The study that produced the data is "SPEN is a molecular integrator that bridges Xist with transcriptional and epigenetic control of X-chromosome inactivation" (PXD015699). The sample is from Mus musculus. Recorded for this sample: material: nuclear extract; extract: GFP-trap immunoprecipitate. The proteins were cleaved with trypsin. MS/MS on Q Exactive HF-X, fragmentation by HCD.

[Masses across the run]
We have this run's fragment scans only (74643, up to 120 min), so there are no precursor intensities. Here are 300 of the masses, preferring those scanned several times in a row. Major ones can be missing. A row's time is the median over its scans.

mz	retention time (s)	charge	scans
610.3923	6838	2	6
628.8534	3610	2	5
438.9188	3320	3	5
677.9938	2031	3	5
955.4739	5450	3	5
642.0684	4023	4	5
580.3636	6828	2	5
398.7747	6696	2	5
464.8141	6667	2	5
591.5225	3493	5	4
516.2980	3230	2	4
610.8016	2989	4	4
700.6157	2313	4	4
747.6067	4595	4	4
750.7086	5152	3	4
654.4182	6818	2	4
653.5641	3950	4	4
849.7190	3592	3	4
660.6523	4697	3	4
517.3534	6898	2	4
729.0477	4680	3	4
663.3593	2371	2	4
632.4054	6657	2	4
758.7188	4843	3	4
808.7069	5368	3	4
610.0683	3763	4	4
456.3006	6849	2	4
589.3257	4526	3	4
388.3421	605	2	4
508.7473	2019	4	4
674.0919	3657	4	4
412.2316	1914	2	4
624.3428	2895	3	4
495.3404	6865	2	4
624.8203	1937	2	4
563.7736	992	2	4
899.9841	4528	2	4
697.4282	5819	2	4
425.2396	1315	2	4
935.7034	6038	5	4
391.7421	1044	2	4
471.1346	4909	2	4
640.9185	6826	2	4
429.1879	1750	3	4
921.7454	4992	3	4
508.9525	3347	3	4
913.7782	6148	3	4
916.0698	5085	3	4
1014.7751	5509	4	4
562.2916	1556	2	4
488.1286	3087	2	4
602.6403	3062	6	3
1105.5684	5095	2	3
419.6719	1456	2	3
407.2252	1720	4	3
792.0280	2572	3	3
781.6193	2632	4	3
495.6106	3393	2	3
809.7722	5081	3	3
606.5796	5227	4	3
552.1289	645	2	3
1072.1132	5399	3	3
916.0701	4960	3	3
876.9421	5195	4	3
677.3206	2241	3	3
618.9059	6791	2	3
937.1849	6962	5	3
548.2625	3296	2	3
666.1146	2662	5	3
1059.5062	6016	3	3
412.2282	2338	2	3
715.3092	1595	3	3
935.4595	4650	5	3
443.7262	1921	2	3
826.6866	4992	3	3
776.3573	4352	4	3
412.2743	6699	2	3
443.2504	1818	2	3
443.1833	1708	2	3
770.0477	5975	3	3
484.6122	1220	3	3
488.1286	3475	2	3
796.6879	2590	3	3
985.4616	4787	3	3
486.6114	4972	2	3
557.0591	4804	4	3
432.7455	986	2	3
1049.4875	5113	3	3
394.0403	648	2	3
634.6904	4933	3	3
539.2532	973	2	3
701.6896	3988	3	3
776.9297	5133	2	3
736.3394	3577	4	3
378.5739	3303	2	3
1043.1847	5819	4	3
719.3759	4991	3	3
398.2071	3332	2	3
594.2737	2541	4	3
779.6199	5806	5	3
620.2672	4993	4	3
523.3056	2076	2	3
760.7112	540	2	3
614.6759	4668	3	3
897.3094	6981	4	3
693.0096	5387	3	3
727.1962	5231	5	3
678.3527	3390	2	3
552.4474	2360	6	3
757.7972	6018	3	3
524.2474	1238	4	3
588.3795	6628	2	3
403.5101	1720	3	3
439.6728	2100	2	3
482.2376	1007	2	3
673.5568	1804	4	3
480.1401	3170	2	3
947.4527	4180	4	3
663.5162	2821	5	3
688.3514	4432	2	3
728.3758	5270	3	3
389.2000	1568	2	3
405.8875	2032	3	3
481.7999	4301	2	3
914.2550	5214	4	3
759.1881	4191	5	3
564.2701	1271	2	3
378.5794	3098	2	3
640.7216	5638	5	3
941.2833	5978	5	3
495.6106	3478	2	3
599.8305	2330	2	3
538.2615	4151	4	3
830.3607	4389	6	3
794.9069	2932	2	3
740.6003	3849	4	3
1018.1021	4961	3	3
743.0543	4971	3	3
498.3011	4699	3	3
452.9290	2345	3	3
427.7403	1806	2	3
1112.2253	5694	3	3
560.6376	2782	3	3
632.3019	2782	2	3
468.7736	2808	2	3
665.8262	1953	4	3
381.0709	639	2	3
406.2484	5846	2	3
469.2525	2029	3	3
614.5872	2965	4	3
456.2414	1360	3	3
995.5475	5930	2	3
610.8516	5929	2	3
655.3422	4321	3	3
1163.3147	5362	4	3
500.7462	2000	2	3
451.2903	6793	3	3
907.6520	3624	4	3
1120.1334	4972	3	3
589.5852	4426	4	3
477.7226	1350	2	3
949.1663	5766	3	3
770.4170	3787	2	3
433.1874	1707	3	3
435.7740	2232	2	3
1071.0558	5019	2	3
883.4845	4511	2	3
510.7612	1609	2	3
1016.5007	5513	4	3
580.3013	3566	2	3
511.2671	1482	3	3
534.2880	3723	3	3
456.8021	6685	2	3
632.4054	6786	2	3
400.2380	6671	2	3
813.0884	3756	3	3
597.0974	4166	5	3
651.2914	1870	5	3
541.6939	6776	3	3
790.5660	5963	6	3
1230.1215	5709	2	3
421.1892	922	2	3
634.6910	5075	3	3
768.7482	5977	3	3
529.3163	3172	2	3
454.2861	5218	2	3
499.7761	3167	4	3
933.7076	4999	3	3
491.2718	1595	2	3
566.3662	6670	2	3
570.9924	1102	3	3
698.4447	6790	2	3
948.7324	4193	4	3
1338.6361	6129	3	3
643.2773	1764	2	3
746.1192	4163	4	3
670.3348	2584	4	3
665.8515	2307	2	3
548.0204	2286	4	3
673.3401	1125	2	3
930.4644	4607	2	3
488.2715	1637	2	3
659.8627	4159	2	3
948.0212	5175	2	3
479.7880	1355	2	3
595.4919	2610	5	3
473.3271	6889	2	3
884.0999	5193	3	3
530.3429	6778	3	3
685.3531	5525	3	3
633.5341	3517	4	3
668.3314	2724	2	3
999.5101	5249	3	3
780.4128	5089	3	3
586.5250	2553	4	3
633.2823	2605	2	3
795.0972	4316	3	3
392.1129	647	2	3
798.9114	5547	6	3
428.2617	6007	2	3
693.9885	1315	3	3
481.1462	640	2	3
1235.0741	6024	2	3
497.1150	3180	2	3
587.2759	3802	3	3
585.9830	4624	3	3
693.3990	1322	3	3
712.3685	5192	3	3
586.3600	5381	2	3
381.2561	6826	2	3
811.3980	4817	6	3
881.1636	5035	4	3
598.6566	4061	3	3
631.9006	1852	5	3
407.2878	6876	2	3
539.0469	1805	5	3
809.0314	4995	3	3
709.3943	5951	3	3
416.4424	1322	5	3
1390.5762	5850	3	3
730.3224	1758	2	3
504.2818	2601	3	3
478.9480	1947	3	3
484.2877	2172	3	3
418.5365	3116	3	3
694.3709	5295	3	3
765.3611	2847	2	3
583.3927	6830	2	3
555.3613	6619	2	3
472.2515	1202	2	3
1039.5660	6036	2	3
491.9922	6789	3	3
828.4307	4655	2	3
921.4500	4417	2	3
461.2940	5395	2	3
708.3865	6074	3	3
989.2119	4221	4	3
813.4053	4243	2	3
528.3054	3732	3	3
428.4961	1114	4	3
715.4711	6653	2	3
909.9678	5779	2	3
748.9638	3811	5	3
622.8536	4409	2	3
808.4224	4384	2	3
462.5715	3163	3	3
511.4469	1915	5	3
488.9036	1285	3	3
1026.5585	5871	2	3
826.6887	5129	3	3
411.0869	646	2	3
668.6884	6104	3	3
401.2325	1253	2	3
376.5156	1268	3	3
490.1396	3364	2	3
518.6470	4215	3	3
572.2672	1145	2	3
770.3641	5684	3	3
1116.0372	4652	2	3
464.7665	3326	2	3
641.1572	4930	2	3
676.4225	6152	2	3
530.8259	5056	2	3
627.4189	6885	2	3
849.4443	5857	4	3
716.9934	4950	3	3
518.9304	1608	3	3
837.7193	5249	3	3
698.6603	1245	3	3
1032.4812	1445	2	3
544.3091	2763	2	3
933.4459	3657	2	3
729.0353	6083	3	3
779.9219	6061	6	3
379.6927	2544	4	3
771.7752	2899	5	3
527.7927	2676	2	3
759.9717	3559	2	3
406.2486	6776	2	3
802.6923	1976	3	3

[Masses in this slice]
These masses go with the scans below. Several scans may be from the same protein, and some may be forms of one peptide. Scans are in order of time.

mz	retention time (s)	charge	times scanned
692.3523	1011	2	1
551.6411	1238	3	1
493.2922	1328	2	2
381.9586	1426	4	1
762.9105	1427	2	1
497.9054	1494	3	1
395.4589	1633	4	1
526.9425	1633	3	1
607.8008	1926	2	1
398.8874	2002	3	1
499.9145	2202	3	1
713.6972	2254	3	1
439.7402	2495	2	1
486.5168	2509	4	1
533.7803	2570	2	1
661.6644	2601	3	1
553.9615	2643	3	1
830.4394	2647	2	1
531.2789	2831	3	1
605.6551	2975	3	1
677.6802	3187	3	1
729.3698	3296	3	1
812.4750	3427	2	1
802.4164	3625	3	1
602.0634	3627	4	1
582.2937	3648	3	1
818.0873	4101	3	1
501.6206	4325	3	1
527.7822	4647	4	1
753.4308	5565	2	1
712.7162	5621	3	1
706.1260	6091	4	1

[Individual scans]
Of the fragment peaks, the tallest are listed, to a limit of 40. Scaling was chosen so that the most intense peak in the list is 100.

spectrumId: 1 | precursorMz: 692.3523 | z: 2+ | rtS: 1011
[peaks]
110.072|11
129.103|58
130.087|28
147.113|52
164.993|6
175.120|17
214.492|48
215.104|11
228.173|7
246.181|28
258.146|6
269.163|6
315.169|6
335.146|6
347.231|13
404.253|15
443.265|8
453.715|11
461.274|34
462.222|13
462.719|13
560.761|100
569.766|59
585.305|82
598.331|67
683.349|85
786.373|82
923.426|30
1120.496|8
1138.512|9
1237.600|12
Proposed peptide: VDSVRNDHGGTVK
P(correct): 99%
Explained peaks: imm H 110.072; y(1)-18 129.103; y(1)-17 130.087; y(1) 147.113; b(2) 215.104; y(2)-18 228.173; y(2) 246.181; int(GTV) 258.146; int(GGTV) 315.169; y(3) 347.231; y(4) 404.253; y(5)-18 443.265; b(8)-17(2+) 453.715; y(5) 461.274; b(8)(2+) 462.222; b(8)(2+) isotope 462.719; b(11)-18(2+) 560.761; b(11)(2+) 569.766; y(11)(2+) 585.305; y(6) 598.331; parent-18(2+) 683.349; b(7) 786.373; b(8) 923.426; b(11)-18 1120.496; b(11) 1138.512; b(12) 1237.600

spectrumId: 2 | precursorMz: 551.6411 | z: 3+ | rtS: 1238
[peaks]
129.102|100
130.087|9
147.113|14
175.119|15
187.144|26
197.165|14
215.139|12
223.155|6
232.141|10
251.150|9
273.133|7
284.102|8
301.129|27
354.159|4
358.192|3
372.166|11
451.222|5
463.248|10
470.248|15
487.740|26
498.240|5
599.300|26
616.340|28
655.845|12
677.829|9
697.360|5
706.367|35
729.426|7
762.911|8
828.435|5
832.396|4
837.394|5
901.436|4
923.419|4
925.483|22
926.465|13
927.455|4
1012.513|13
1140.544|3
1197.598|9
Proposed peptide: KITIGQSPTEKGHTR
P(correct): 99%
Explained peaks: y(1) 175.119; y(8)(2+) 463.248; y(4) 470.248; y(11)(2+) 599.300; y(12)(2+) 655.845; y(13)-18(2+) 697.360; y(13)(2+) 706.367; y(14)(2+) 762.911; y(7) 828.435; y(8) 925.483; y(9) 1012.513; y(11) 1197.598

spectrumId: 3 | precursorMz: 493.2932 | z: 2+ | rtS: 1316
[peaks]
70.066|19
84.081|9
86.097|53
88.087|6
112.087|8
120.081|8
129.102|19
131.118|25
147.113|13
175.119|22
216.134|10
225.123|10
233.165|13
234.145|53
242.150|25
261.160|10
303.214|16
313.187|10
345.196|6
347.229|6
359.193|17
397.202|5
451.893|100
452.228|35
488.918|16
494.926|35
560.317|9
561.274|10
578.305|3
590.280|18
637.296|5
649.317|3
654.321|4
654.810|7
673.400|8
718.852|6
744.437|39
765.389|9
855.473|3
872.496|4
Proposed peptide: LQALQEKR
P(correct): 99%
Explained peaks: imm K-17 84.081; imm L/I 86.097; imm R-17 112.087; y(1) 175.119; b(2)-17 225.123; b(2) 242.150; y(2) 303.214; b(3) 313.187; y(4) 560.317; y(5) 673.400; y(6) 744.437; y(7)-17 855.473; y(7) 872.496

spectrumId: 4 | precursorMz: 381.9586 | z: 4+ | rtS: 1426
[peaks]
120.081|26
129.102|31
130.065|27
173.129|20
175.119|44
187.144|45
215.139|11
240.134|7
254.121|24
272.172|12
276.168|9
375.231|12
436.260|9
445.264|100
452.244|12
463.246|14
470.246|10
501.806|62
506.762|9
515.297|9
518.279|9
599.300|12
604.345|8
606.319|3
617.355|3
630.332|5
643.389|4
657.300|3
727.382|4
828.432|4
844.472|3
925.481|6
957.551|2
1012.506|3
Compared with scan 2, this peptide measures about 128.10 Da lighter. The peaks in common include scan 2's y(1), y(4), y(7), y(8), y(8)(2+), y(9) and y(11)(2+).
Proposed peptide: ITIGQSPTEKGHTR
P(correct): 99%
Explained peaks: y(1) 175.119; a(2) 187.144; b(2) 215.139; y(2) 276.168; y(8)(2+) 463.246; y(4) 470.246; y(9)(2+) 506.762; y(11)(2+) 599.300; y(6) 727.382; y(7) 828.432; y(8) 925.481; y(9) 1012.506

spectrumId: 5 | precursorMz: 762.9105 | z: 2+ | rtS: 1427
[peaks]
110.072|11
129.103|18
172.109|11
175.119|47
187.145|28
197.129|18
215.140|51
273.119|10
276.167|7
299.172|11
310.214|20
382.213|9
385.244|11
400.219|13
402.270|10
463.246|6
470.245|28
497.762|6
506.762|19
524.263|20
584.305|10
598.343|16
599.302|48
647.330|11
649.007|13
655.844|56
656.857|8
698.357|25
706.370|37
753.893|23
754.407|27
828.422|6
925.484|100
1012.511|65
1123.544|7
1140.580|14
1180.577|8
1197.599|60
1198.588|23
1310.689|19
Same neutral mass as scan 4, in a different charge state and at about the same time. Shared peaks include scan 4's y(1), y(2), y(4), y(8), y(8)(2+), y(9), y(9)(2+) and y(11)(2+).
Proposed peptide: ITIGQSPTEKGHTR
P(correct): 99%
Explained peaks: imm H 110.072; y(1) 175.119; a(2) 187.145; b(2)-18 197.129; b(2) 215.140; int(GQS) 273.119; y(2) 276.167; int(IGQ) 299.172; b(3)-18 310.214; b(4) 385.244; int(TIGQ) 400.219; y(8)(2+) 463.246; y(4) 470.245; y(9)-18(2+) 497.762; y(9)(2+) 506.762; y(5) 598.343; y(11)(2+) 599.302; y(12)-17(2+) 647.330; y(12)(2+) 655.844; y(13)(2+) 706.370; y(8) 925.484; y(9) 1012.511; y(10)-17 1123.544; y(10) 1140.580; y(11)-17 1180.577; y(11) 1197.599; y(12) 1310.689

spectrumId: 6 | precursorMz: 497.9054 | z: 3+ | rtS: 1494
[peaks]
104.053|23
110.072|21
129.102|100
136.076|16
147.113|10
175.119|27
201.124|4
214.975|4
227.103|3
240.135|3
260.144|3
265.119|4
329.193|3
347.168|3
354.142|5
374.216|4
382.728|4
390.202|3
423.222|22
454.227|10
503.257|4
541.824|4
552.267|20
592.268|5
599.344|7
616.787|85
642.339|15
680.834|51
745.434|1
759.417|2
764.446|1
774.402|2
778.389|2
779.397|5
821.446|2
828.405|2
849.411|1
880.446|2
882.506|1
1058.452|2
Proposed peptide: MKEEEWREAQR
P(correct): 99%
Explained peaks: imm M 104.053; y(1) 175.119; b(2) 260.144; y(3) 374.216; y(6)(2+) 423.222; y(10)(3+) 454.227; y(4) 503.257; y(8)(2+) 552.267; y(9)(2+) 616.787; y(5)-17 642.339; y(10)(2+) 680.834; y(6)-17 828.405

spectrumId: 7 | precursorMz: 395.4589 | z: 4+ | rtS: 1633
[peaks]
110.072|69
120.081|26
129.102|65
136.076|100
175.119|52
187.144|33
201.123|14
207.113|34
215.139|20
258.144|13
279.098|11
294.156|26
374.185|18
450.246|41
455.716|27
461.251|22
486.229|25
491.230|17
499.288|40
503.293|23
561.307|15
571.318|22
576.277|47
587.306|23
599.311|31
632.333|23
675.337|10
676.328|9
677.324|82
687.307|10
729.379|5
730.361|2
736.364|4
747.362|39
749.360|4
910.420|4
Proposed peptide: KVVGDVAYDEAKER
P(correct): 99%
Explained peaks: imm Y 136.076; y(1) 175.119; y(6)(2+) 374.185; y(7)(2+) 455.716; y(8)(2+) 491.230; b(5) 499.288; y(4) 503.293; y(5) 632.333; y(12)(2+) 676.328; y(6) 747.362; y(7) 910.420

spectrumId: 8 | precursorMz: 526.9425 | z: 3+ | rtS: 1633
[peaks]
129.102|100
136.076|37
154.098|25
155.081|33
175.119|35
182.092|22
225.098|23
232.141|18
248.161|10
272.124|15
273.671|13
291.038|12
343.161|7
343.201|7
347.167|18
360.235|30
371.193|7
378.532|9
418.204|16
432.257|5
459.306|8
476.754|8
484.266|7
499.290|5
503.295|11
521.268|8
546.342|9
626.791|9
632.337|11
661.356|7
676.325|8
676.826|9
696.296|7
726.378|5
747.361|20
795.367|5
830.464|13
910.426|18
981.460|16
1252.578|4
The same neutral mass as scan 7, in a different charge state and at about the same time. Shared peaks include scan 7's b(5), y(1), y(4), y(5), y(6), y(7) and y(12)(2+).
Proposed peptide: KVVGDVAYDEAKER
P(correct): 99%
Explained peaks: imm Y 136.076; y(1) 175.119; int(VGD) 272.124; int(GDVA) 343.161; int(VVGD) 371.193; y(3) 432.257; b(5) 499.290; y(4) 503.295; parent-17(3+) 521.268; y(11)(2+) 626.791; y(5) 632.337; y(12)(2+) 676.325; y(12)(2+) isotope 676.826; y(6) 747.361; y(7) 910.426; y(8) 981.460; y(11) 1252.578

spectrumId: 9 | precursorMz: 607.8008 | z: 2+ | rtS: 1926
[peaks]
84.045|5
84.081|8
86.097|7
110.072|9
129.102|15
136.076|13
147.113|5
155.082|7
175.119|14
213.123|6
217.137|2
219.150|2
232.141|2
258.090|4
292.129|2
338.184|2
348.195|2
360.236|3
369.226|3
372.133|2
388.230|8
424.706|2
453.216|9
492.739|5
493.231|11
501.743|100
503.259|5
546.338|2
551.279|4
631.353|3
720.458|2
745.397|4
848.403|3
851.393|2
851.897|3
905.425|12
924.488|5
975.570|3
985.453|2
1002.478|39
Proposed peptide: [Acetyl]-AVPGCNKDNVR
P(correct): 99%
Explained peaks: imm K-17 84.081; int(PG) 155.082; y(1) 175.119; b(2) 213.123; int(PGC) 258.090; int(PGCN) 372.133; y(3) 388.230; y(7)(2+) 424.706; y(8)(2+) 453.216; y(9)-18(2+) 492.739; y(9)-17(2+) 493.231; y(9)(2+) 501.743; y(4) 503.259; y(10)(2+) 551.279; y(5) 631.353; y(6) 745.397; y(7) 848.403; y(8) 905.425; y(9)-17 985.453; y(9) 1002.478

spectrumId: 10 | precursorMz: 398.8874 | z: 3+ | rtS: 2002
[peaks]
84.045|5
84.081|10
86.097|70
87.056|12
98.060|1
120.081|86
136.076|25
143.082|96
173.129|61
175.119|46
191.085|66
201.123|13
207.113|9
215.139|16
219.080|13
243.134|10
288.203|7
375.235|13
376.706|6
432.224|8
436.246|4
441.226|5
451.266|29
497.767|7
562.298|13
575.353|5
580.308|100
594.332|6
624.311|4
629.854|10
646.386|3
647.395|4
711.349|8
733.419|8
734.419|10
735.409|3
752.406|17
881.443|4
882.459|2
Proposed peptide: SLLESAYQRK
P(correct): 90%
Explained peaks: imm E-18 84.045; imm K-17 84.081; imm L/I 86.097; imm Y 136.076; a(2) 173.129; b(2) 201.123; y(6)(2+) 376.706; y(7)-18(2+) 432.224; y(7)(2+) 441.226; y(8)(2+) 497.767; y(4) 594.332; y(6) 752.406; y(7) 881.443
Apparently also in the isolation window: FACHSASLTVR, charge 3, m/z 397.87; its peaks: y(1) 175.119; y(3) 375.235; y(5) 575.353; y(6) 646.386; y(7) 733.419

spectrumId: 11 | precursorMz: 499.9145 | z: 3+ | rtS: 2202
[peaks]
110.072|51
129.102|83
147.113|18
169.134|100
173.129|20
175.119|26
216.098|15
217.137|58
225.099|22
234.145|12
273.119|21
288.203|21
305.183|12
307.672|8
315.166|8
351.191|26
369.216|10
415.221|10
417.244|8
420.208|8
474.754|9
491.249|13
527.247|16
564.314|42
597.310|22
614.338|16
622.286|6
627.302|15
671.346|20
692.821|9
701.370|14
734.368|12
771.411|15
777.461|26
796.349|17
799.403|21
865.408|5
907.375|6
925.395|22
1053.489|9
Proposed peptide: LMSLKESSMADASK
P(correct): 99%
Explained peaks: y(1)-18 129.102; y(1) 147.113; a(2) 217.137; y(2) 234.145; y(3) 305.183; y(4) 420.208; y(5) 491.249; y(10)(2+) 527.247; y(6) 622.286; y(12)(2+) 627.302; y(13)(2+) 692.821; b(7)-18 771.411; y(8) 796.349; y(9)-18 907.375; y(9) 925.395; y(10) 1053.489

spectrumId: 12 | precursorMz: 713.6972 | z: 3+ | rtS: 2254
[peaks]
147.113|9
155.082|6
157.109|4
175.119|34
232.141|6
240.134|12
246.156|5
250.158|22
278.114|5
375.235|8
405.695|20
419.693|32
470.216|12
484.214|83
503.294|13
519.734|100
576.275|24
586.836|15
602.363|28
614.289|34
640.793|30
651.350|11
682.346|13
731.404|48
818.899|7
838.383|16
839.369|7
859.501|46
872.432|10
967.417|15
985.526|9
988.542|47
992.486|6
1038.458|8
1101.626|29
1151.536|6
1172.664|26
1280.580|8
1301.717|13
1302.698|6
Proposed peptide: RGPTSDSHEALEKEVQSLR
P(correct): 99%
Explained peaks: int(GP) 155.082; y(1)-18 157.109; y(1) 175.119; y(3) 375.235; b(8)(2+) 419.693; b(9)(2+) 484.214; y(4) 503.294; b(10)(2+) 519.734; b(11)(2+) 576.275; y(10)(2+) 586.836; y(5) 602.363; b(6) 614.289; b(12)(2+) 640.793; y(11)(2+) 651.350; y(6) 731.404; b(15)(2+) 818.899; b(8) 838.383; y(7) 859.501; b(9) 967.417; y(8) 988.542; b(10) 1038.458; y(9) 1101.626; b(11) 1151.536; y(10) 1172.664; b(12) 1280.580; y(11) 1301.717

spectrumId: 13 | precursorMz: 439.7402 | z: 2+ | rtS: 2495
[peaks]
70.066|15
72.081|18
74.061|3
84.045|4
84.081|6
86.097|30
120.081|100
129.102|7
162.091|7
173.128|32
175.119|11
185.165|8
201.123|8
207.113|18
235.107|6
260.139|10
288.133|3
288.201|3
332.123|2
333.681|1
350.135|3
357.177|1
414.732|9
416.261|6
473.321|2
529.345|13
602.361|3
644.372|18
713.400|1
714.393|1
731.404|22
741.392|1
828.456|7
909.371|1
Proposed peptide: FSDIQIR
P(correct): 99%
Explained peaks: imm Q-17 84.045; imm L/I 86.097; imm F 120.081; y(1) 175.119; a(2) 207.113; b(2) 235.107; y(2) 288.201; b(3)-18 332.123; b(3) 350.135; int(DIQ) 357.177; y(3) 416.261; y(4) 529.345; y(5) 644.372; y(6)-18 713.400; y(6) 731.404

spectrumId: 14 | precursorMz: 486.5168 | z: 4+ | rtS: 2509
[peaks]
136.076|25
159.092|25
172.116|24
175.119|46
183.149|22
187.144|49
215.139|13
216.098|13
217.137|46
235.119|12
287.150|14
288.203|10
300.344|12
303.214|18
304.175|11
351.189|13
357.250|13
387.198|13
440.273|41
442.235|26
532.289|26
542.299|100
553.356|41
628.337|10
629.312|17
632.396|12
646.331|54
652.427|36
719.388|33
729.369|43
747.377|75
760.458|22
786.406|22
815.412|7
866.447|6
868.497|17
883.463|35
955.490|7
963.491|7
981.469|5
Proposed peptide: FRLDNTLGGTSEVIHRK
P(correct): 99%
Explained peaks: int(TL-28) 187.144; int(TL) 215.139; int(NT) 216.098; b(2)-17 287.150; y(2) 303.214; b(2) 304.175; y(3) 440.273; b(4) 532.289; y(10)(2+) 542.299; y(4) 553.356; b(5) 646.331; y(5) 652.427; a(6) 719.388; b(6)-18 729.369; b(6) 747.377; y(7) 868.497

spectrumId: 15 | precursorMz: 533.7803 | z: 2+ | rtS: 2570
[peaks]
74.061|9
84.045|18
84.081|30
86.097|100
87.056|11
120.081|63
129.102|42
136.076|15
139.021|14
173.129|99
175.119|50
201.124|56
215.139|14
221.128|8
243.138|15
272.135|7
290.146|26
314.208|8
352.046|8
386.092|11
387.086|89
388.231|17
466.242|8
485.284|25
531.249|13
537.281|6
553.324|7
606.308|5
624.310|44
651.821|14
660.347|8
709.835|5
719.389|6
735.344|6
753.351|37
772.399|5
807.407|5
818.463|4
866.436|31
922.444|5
Relative to scan 10, this peptide measures about 128.09 Da lighter. Shared peaks include scan 10's b(2). Moved by the same mass: that scan's y(4) to 466.242 (y(3) here), y(6) to 624.310 (y(5) here), y(7) to 753.351 (y(6) here).
Proposed peptide: SLLESAYQR
P(correct): 99%
Explained peaks: imm E-18 84.045; imm L/I 86.097; imm Y 136.076; a(2) 173.129; y(1) 175.119; b(2) 201.124; b(3) 314.208; y(3) 466.242; y(4) 537.281; y(5) 624.310; y(6)-18 735.344; y(6) 753.351; y(7) 866.436

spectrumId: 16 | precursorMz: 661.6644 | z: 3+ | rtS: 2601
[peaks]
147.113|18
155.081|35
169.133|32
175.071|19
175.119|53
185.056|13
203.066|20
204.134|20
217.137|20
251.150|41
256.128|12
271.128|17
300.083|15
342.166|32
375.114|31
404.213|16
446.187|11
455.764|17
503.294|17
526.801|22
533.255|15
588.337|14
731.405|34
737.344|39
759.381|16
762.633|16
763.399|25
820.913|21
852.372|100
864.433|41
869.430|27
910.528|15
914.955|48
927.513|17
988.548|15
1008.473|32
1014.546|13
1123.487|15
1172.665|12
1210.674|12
Against scan 12, the neutral mass is about 156.10 Da lighter. Recurring here: that scan's y(1), y(4), y(6), y(8) and y(10).
Proposed peptide: GPTSDSHEALEKEVQSLR
P(correct): 99%
Explained peaks: b(2) 155.081; y(1) 175.119; b(3) 256.128; y(4) 503.294; y(6) 731.405; y(13)(2+) 763.399; y(14)(2+) 820.913; y(15)(2+) 864.433; y(16)(2+) 914.955; y(8) 988.548; y(10) 1172.665

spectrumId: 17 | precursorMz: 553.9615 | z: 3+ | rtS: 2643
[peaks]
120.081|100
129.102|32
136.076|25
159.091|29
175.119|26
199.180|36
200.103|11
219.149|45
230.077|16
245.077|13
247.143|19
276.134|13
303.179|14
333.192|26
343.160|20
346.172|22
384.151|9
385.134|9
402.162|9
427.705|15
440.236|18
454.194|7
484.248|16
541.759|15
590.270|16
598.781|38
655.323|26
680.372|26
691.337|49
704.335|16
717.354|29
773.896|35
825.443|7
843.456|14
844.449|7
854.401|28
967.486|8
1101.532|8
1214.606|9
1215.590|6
Proposed peptide: ILERTETLNQEWK
P(correct): 90%
Explained peaks: y(1)-18 129.102; imm W 159.091; a(2) 199.180; y(2) 333.192; y(5) 704.335; y(11)(2+) 717.354; y(12)(2+) 773.896; b(7)-18 825.443; b(7) 843.456

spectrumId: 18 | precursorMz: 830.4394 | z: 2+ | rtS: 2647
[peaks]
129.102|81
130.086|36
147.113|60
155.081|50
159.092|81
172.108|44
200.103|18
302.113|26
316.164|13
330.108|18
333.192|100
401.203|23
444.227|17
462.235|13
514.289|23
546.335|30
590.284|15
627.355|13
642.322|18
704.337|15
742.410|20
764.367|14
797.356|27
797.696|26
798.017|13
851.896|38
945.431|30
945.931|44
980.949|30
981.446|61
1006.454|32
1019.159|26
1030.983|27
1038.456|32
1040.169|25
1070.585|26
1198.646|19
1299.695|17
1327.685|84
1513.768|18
Proposed peptide: ILERTETLNQEWK
P(correct): 99%
Explained peaks: y(1)-18 129.102; y(1)-17 130.086; y(1) 147.113; imm W 159.092; y(2)-17 316.164; y(2) 333.192; y(3)-18 444.227; y(3) 462.235; y(5) 704.337; b(6) 742.410; b(9) 1070.585; b(10) 1198.646; a(11) 1299.695; b(11) 1327.685; b(12) 1513.768

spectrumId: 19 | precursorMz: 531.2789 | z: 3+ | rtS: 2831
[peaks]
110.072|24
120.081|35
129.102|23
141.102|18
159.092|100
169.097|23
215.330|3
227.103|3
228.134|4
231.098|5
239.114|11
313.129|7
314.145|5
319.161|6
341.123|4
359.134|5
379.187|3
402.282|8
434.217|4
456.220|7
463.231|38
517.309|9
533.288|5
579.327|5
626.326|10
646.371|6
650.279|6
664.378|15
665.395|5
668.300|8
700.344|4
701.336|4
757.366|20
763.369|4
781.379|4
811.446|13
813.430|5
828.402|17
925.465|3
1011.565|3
Proposed peptide: HGVGTESLFFDKVR
P(correct): 90%
Explained peaks: imm H 110.072; imm F 120.081; y(3) 402.282; b(5)-18 434.217; y(4) 517.309; y(5)-18 646.371; y(5) 664.378; b(7) 668.300; b(8)-18 763.369; b(8) 781.379; y(6) 811.446; y(8) 1011.565

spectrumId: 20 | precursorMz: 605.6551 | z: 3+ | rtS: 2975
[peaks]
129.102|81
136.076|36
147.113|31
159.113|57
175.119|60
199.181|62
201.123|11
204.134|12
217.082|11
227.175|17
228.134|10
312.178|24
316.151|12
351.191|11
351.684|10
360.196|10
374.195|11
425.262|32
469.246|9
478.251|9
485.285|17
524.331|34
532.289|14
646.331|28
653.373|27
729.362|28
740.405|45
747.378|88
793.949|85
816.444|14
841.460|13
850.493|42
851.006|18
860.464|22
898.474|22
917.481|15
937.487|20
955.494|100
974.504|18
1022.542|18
Relative to scan 14, this peptide measures about 128.09 Da lighter. Recurring here: that scan's b(4), b(5) and b(6). Moved by the same mass: that scan's y(2) to 175.119 (y(1) here), y(3) to 312.178 (y(2) here), y(4) to 425.262 (y(3) here), y(5) to 524.331 (y(4) here), y(7) to 740.405 (y(6) here).
Proposed peptide: FRLDNTLGGTSEVIHR
P(correct): 99%
Explained peaks: y(1) 175.119; int(SE) 217.082; int(LGG) 228.134; y(2) 312.178; int(SEV) 316.151; b(6)(2+) 374.195; y(3) 425.262; y(9)-18(2+) 469.246; y(9)(2+) 478.251; y(4) 524.331; b(4) 532.289; b(5) 646.331; y(5) 653.373; b(6)-18 729.362; y(6) 740.405; b(6) 747.378; y(7) 841.460; b(7) 860.464; y(8) 898.474; b(8) 917.481; y(9)-18 937.487; y(9) 955.494; b(9) 974.504

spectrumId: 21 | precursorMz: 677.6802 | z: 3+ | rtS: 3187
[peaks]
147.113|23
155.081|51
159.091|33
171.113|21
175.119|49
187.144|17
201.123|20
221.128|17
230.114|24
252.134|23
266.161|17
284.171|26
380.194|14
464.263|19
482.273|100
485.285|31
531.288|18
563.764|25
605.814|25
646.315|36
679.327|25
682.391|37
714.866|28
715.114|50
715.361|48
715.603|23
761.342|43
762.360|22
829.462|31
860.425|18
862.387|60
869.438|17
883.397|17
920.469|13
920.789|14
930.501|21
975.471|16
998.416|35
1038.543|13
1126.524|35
Proposed peptide: LGIEKTDPTTLTDDEINR
P(correct): 90%
Explained peaks: b(2) 171.113; y(1) 175.119; y(4) 531.288; y(5) 646.315; y(6) 761.342; y(7) 862.387; y(8) 975.471; b(10)-18 1038.543

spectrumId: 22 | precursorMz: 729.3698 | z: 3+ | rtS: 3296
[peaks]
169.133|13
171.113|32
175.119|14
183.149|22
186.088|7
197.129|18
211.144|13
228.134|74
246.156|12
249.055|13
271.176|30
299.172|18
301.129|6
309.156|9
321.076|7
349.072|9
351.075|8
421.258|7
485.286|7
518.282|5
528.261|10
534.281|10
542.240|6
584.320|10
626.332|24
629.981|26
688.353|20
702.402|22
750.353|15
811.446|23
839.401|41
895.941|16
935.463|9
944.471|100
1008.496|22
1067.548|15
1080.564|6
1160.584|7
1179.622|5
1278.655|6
Proposed peptide: GLGAPLTDDQQSRLSEEIEK
P(correct): 90%
Explained peaks: b(2) 171.113; int(PL-28) 183.149; int(PL) 211.144; b(3) 228.134; a(4) 271.176; b(4) 299.172; int(QSRL) 485.286; y(4) 518.282; y(14)(2+) 839.401; y(15)(2+) 895.941; y(16)-18(2+) 935.463; y(16)(2+) 944.471; y(18)(2+) 1008.496

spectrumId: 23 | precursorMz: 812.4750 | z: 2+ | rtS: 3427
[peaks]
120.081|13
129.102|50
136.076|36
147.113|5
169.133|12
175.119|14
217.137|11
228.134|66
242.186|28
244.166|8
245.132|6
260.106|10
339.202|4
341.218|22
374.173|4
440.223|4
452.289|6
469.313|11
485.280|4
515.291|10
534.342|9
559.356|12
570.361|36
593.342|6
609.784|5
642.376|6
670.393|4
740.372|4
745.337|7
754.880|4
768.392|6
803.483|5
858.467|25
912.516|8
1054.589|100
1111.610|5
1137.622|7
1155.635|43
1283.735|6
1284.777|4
Proposed peptide: LNLKTPVPSDIAISR
P(correct): 99%
Explained peaks: y(1) 175.119; b(2) 228.134; int(LK) 242.186; b(3) 341.218; b(4)-17 452.289; b(4) 469.313; y(5) 559.356; b(5) 570.361; y(8) 858.467; y(10) 1054.589; y(11)-18 1137.622; y(11) 1155.635; y(12) 1283.735

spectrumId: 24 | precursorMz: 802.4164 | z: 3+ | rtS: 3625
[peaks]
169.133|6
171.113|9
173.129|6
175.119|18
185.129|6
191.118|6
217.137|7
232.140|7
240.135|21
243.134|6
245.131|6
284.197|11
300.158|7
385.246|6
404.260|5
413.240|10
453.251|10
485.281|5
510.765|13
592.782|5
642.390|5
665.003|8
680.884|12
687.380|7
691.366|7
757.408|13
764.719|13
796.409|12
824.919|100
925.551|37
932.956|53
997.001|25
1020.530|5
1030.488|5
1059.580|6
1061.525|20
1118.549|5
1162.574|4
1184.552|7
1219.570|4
Compared with scan 21, this peptide measures about 374.21 Da heavier. The peaks in common include that scan's b(2) and y(1). Moved by the same mass: scan 21's y(5) to 1020.530 (y(8) here).
Proposed peptide: LGIEKTDPTTLTDDEINRFAR
P(correct): 90%
Explained peaks: b(2) 171.113; y(1) 175.119; int(IE) 243.134; b(3) 284.197; int(GIE) 300.158; a(4) 385.246; b(4) 413.240; y(7)(2+) 453.251; y(8)(2+) 510.765; b(7) 757.408; y(20)(3+) 764.719; parent-18(3+) 796.409; y(14)(2+) 824.919; y(16)(2+) 932.956; y(17)(2+) 997.001; y(8) 1020.530; y(18)(2+) 1061.525; y(10)-17 1219.570

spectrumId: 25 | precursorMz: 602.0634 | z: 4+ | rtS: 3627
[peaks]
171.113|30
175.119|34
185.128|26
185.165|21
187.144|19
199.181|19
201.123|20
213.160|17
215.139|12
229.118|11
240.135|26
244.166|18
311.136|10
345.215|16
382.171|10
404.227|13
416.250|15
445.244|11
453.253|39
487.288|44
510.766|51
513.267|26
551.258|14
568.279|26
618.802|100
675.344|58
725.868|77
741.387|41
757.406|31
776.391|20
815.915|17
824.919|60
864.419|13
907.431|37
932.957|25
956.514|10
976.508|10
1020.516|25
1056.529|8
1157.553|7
The same neutral mass as scan 24, in a different charge state and at about the same time. Recurring here: scan 24's b(2), b(7), y(1), y(7)(2+), y(8), y(8)(2+), y(14)(2+) and y(16)(2+).
Proposed peptide: LGIEKTDPTTLTDDEINRFAR
P(correct): 99%
Explained peaks: b(2) 171.113; y(1) 175.119; int(TL-28) 187.144; int(TL) 215.139; y(7)(2+) 453.253; y(8)(2+) 510.766; y(9)(2+) 568.279; y(10)(2+) 618.802; y(11)(2+) 675.344; y(12)(2+) 725.868; b(7) 757.406; y(13)(2+) 776.391; y(14)-18(2+) 815.915; y(14)(2+) 824.919; y(16)(2+) 932.957; y(8) 1020.516

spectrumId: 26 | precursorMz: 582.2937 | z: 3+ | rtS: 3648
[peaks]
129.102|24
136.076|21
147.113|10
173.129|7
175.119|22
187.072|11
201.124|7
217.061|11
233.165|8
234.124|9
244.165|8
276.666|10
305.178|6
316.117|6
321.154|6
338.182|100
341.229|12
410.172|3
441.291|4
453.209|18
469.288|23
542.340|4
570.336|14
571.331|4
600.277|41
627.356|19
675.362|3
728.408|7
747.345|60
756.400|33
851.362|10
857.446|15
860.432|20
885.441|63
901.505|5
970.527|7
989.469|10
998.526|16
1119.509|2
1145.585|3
Proposed peptide: RAIQTGEELFFDYR
P(correct): 99%
Explained peaks: imm Y 136.076; y(1) 175.119; int(GE) 187.072; b(5)-18(2+) 276.666; b(6)-18(2+) 305.178; y(2)-17 321.154; y(2) 338.182; b(3) 341.229; int(FFD) 410.172; a(4) 441.291; y(3) 453.209; b(4) 469.288; a(5) 542.340; b(5) 570.336; y(4) 600.277; b(6) 627.356; a(7) 728.408; y(5) 747.345; b(7) 756.400; a(8) 857.446; y(6) 860.432; b(8) 885.441; a(9) 970.527; y(7) 989.469; b(9) 998.526; b(10) 1145.585

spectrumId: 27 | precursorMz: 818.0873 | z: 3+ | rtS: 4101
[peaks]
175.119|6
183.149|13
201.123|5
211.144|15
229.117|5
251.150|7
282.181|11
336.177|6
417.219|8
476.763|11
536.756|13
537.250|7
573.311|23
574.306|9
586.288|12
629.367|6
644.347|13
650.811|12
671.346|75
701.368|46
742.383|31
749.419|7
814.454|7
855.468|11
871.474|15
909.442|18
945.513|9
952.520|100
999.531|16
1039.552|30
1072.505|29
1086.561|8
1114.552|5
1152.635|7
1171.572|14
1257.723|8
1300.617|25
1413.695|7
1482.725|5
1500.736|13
Proposed peptide: ADGPRPSLDYVELSPLAPSSPQR
P(correct): 90%
Explained peaks: y(1) 175.119; int(PL-28) 183.149; int(SL) 201.123; int(PL) 211.144; int(LD) 229.117; int(PLA) 282.181; y(6)(2+) 336.177; y(9)(2+) 476.763; b(10)(2+) 536.756; b(11)(2+) 586.288; b(12)(2+) 650.811; y(6) 671.346; y(7) 742.383; y(8) 855.468; b(9) 909.442; y(9) 952.520; y(10) 1039.552; b(10) 1072.505; y(11) 1152.635; b(11) 1171.572; b(12) 1300.617; b(13) 1413.695; b(14)-18 1482.725; b(14) 1500.736

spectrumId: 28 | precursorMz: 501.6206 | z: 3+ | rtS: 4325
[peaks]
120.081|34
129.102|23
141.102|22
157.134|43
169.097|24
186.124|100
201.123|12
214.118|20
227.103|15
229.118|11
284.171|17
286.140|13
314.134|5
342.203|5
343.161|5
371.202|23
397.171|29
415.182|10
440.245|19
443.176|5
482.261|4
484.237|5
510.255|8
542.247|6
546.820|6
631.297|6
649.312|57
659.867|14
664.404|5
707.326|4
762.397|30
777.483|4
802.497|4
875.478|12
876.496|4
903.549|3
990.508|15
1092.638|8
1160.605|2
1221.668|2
Proposed peptide: ALPESEVLKLFEK
P(correct): 90%
Explained peaks: imm F 120.081; y(1)-18 129.102; a(2) 157.134; y(11)(3+) 440.245; y(9)(2+) 546.820; y(11)(2+) 659.867; y(5) 664.404; y(6) 777.483; y(9) 1092.638; y(10) 1221.668
Apparently also in the isolation window: NVEGLDLLFMSHK, charge 3, m/z 501.59; its peaks: b(2) 214.118; y(2) 284.171; b(3) 343.161; y(3) 371.202; y(5) 649.312; y(6) 762.397; y(7) 875.478; y(8) 990.508

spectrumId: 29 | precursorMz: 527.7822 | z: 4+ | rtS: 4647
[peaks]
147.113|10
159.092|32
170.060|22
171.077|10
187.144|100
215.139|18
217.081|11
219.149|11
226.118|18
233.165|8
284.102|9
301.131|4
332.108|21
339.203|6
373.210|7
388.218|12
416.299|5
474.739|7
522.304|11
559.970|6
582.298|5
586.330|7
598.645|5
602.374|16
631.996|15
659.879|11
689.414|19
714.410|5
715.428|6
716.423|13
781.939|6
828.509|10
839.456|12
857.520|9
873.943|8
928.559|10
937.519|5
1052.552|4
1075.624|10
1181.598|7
Proposed peptide: TLTDDMLDKFASIRIPGSK
P(correct): 99%
Explained peaks: y(1) 147.113; a(2) 187.144; b(2) 215.139; int(TD) 217.081; int(TDD) 332.108; y(4) 388.218; y(15)(3+) 559.970; y(17)(3+) 631.996; y(12)(2+) 659.879; y(13)(2+) 716.423; y(14)(2+) 781.939; y(15)(2+) 839.456; y(8) 857.520; y(9) 928.559; y(10) 1075.624
Apparently also in the isolation window: WNVEDTFSWLRK, charge 3, m/z 527.60; its peaks: b(2) 301.131; y(3) 416.299; y(4) 602.374; y(5) 689.414; y(7) 937.519; y(8) 1052.552; y(9) 1181.598

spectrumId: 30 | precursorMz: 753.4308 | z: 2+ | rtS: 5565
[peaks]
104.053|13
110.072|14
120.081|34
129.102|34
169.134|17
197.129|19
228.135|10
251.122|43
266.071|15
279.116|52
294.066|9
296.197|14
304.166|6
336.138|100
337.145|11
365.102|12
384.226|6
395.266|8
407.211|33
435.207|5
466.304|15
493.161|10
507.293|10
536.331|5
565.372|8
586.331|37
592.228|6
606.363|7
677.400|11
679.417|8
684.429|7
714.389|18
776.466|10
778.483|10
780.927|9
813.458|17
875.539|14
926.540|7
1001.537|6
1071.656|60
Proposed peptide: MFGVPVVVAVNVFK
P(correct): 99%
Explained peaks: imm M 104.053; imm F 120.081; y(1)-18 129.102; int(VP-28) 169.134; int(VP) 197.129; a(2) 251.122; b(2) 279.116; int(VPV) 296.197; int(FGV) 304.166; b(3) 336.138; int(VAVN) 384.226; int(VPVV) 395.266; a(4) 407.211; b(4) 435.207; int(PVVVA) 466.304; y(4) 507.293; y(10)(2+) 536.331; int(PVVVAV) 565.372; y(5) 606.363; y(6) 677.400; y(7) 776.466; y(8) 875.539; y(10) 1071.656

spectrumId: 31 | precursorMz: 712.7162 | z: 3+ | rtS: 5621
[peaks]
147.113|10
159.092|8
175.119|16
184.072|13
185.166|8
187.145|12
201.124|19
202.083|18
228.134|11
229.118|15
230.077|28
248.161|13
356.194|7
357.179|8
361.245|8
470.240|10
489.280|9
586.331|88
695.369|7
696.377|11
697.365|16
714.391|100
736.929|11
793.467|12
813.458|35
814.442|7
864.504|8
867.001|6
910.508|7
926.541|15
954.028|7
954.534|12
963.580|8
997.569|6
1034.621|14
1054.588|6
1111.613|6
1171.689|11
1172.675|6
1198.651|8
Proposed peptide: NDSSFLSTLHAVYLQVLTK
P(correct): 99%
Explained peaks: y(1) 147.113; a(2) 202.083; b(2) 230.077; y(2) 248.161; y(3) 361.245; y(13)(2+) 736.929; y(14)(2+) 793.467; y(7) 864.504; y(15)(2+) 867.001; y(16)(2+) 910.508; y(17)(2+) 954.028; y(17)(2+) isotope 954.534; y(8) 963.580; y(9) 1034.621; y(10) 1171.689

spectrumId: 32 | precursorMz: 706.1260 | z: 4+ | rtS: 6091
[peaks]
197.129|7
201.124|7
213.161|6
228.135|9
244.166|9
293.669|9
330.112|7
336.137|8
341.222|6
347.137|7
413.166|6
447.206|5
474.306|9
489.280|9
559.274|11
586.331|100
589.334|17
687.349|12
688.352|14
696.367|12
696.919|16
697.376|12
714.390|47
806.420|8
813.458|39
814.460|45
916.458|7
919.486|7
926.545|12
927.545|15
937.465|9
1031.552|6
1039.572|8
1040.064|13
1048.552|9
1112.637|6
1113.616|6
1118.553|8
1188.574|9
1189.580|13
Proposed peptide: MFGVPVVVAVNVFKTDTDAELDLVSR
P(correct): 60%
Other contenders: other (40%)
Explained peaks: b(3) 336.137; y(4) 474.306; y(5) 589.334; y(7)-18 813.458; b(11) 1113.616; y(10) 1118.553

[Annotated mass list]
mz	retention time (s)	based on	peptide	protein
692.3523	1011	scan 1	VDSVRNDHGGTVK	Sin3a
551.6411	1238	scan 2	KITIGQSPTEKGHTR	Mthfd1
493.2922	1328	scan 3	LQALQEKR	Srek1ip1
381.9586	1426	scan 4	ITIGQSPTEKGHTR	Mthfd1
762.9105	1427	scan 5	ITIGQSPTEKGHTR	Mthfd1
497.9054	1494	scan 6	MKEEEWREAQR	Sin3a
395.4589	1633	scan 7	KVVGDVAYDEAKER	Mthfd1
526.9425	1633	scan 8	KVVGDVAYDEAKER	Mthfd1
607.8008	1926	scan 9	[Acetyl]-AVPGCNKDNVR	Srek1ip1
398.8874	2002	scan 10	SLLESAYQRK	Sin3a
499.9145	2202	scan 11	LMSLKESSMADASK	Sin3a
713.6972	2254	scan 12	RGPTSDSHEALEKEVQSLR	Triobp
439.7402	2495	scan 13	FSDIQIR	Mthfd1
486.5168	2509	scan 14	FRLDNTLGGTSEVIHRK	Sin3a
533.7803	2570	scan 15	SLLESAYQR	Sin3a
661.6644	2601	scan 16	GPTSDSHEALEKEVQSLR	Triobp
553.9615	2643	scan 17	ILERTETLNQEWK	Ezh2
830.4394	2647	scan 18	ILERTETLNQEWK	Ezh2
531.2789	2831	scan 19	HGVGTESLFFDKVR	Sin3a
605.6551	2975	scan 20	FRLDNTLGGTSEVIHR	Sin3a
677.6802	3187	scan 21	LGIEKTDPTTLTDDEINR	Mthfd1
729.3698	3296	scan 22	GLGAPLTDDQQSRLSEEIEK	Triobp
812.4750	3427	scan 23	LNLKTPVPSDIAISR	Mthfd1
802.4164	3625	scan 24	LGIEKTDPTTLTDDEINRFAR	Mthfd1
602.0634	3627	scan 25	LGIEKTDPTTLTDDEINRFAR	Mthfd1
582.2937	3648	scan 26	RAIQTGEELFFDYR	Ezh2
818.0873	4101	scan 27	ADGPRPSLDYVELSPLAPSSPQR	Triobp
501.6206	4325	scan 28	ALPESEVLKLFEK	Diaph3
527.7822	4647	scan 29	TLTDDMLDKFASIRIPGSK	Diaph3
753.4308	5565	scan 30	MFGVPVVVAVNVFK	Mthfd1
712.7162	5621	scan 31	NDSSFLSTLHAVYLQVLTK	Dcp1a
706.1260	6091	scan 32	MFGVPVVVAVNVFKTDTDAELDLVSR (uncertain)	Mthfd1, if the peptide is right

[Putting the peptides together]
- Scans 1, 6, 10, 11, 14, 15, 19 and 20: 8 peptides of Paired amphipathic helix protein Sin3a (Sin3a, Q60520). These scans cover residues 397-409, 445-472, 652-668, 702-712 and 1045-1054 of its 1274 residues.
- Scans 2, 4, 5, 7, 8, 13, 21, 23, 24, 25 and 30: 8 peptides of C-1-tetrahydrofolate synthase, cytoplasmic (Mthfd1, Q922D8). These scans cover residues 251-264, 310-324, 489-495, 500-520, 543-557 and 747-760 of its 935 residues. Scan 32 may belong here too.
- Scans 3 and 9: 2 peptides of Protein SREK1IP1 (Srek1ip1, Q4V9W2). These scans cover residues 2-12 and 62-69 of its 153 residues.
- Scans 12, 16, 22 and 27: 4 peptides of TRIO and F-actin-binding protein (Triobp, Q99KW3). These scans cover residues 1585-1607, 1659-1678 and 1708-1726 of its 2014 residues.
- Scans 17, 18 and 26: 2 peptides of Histone-lysine N-methyltransferase EZH2 (Ezh2, Q61188). These scans cover residues 49-61 and 714-727 of its 746 residues.
- Scans 28 and 29: 2 peptides of Protein diaphanous homolog 3 (Diaph3, Q9Z207). These scans cover residues 45-63 and 95-107 of its 1171 residues.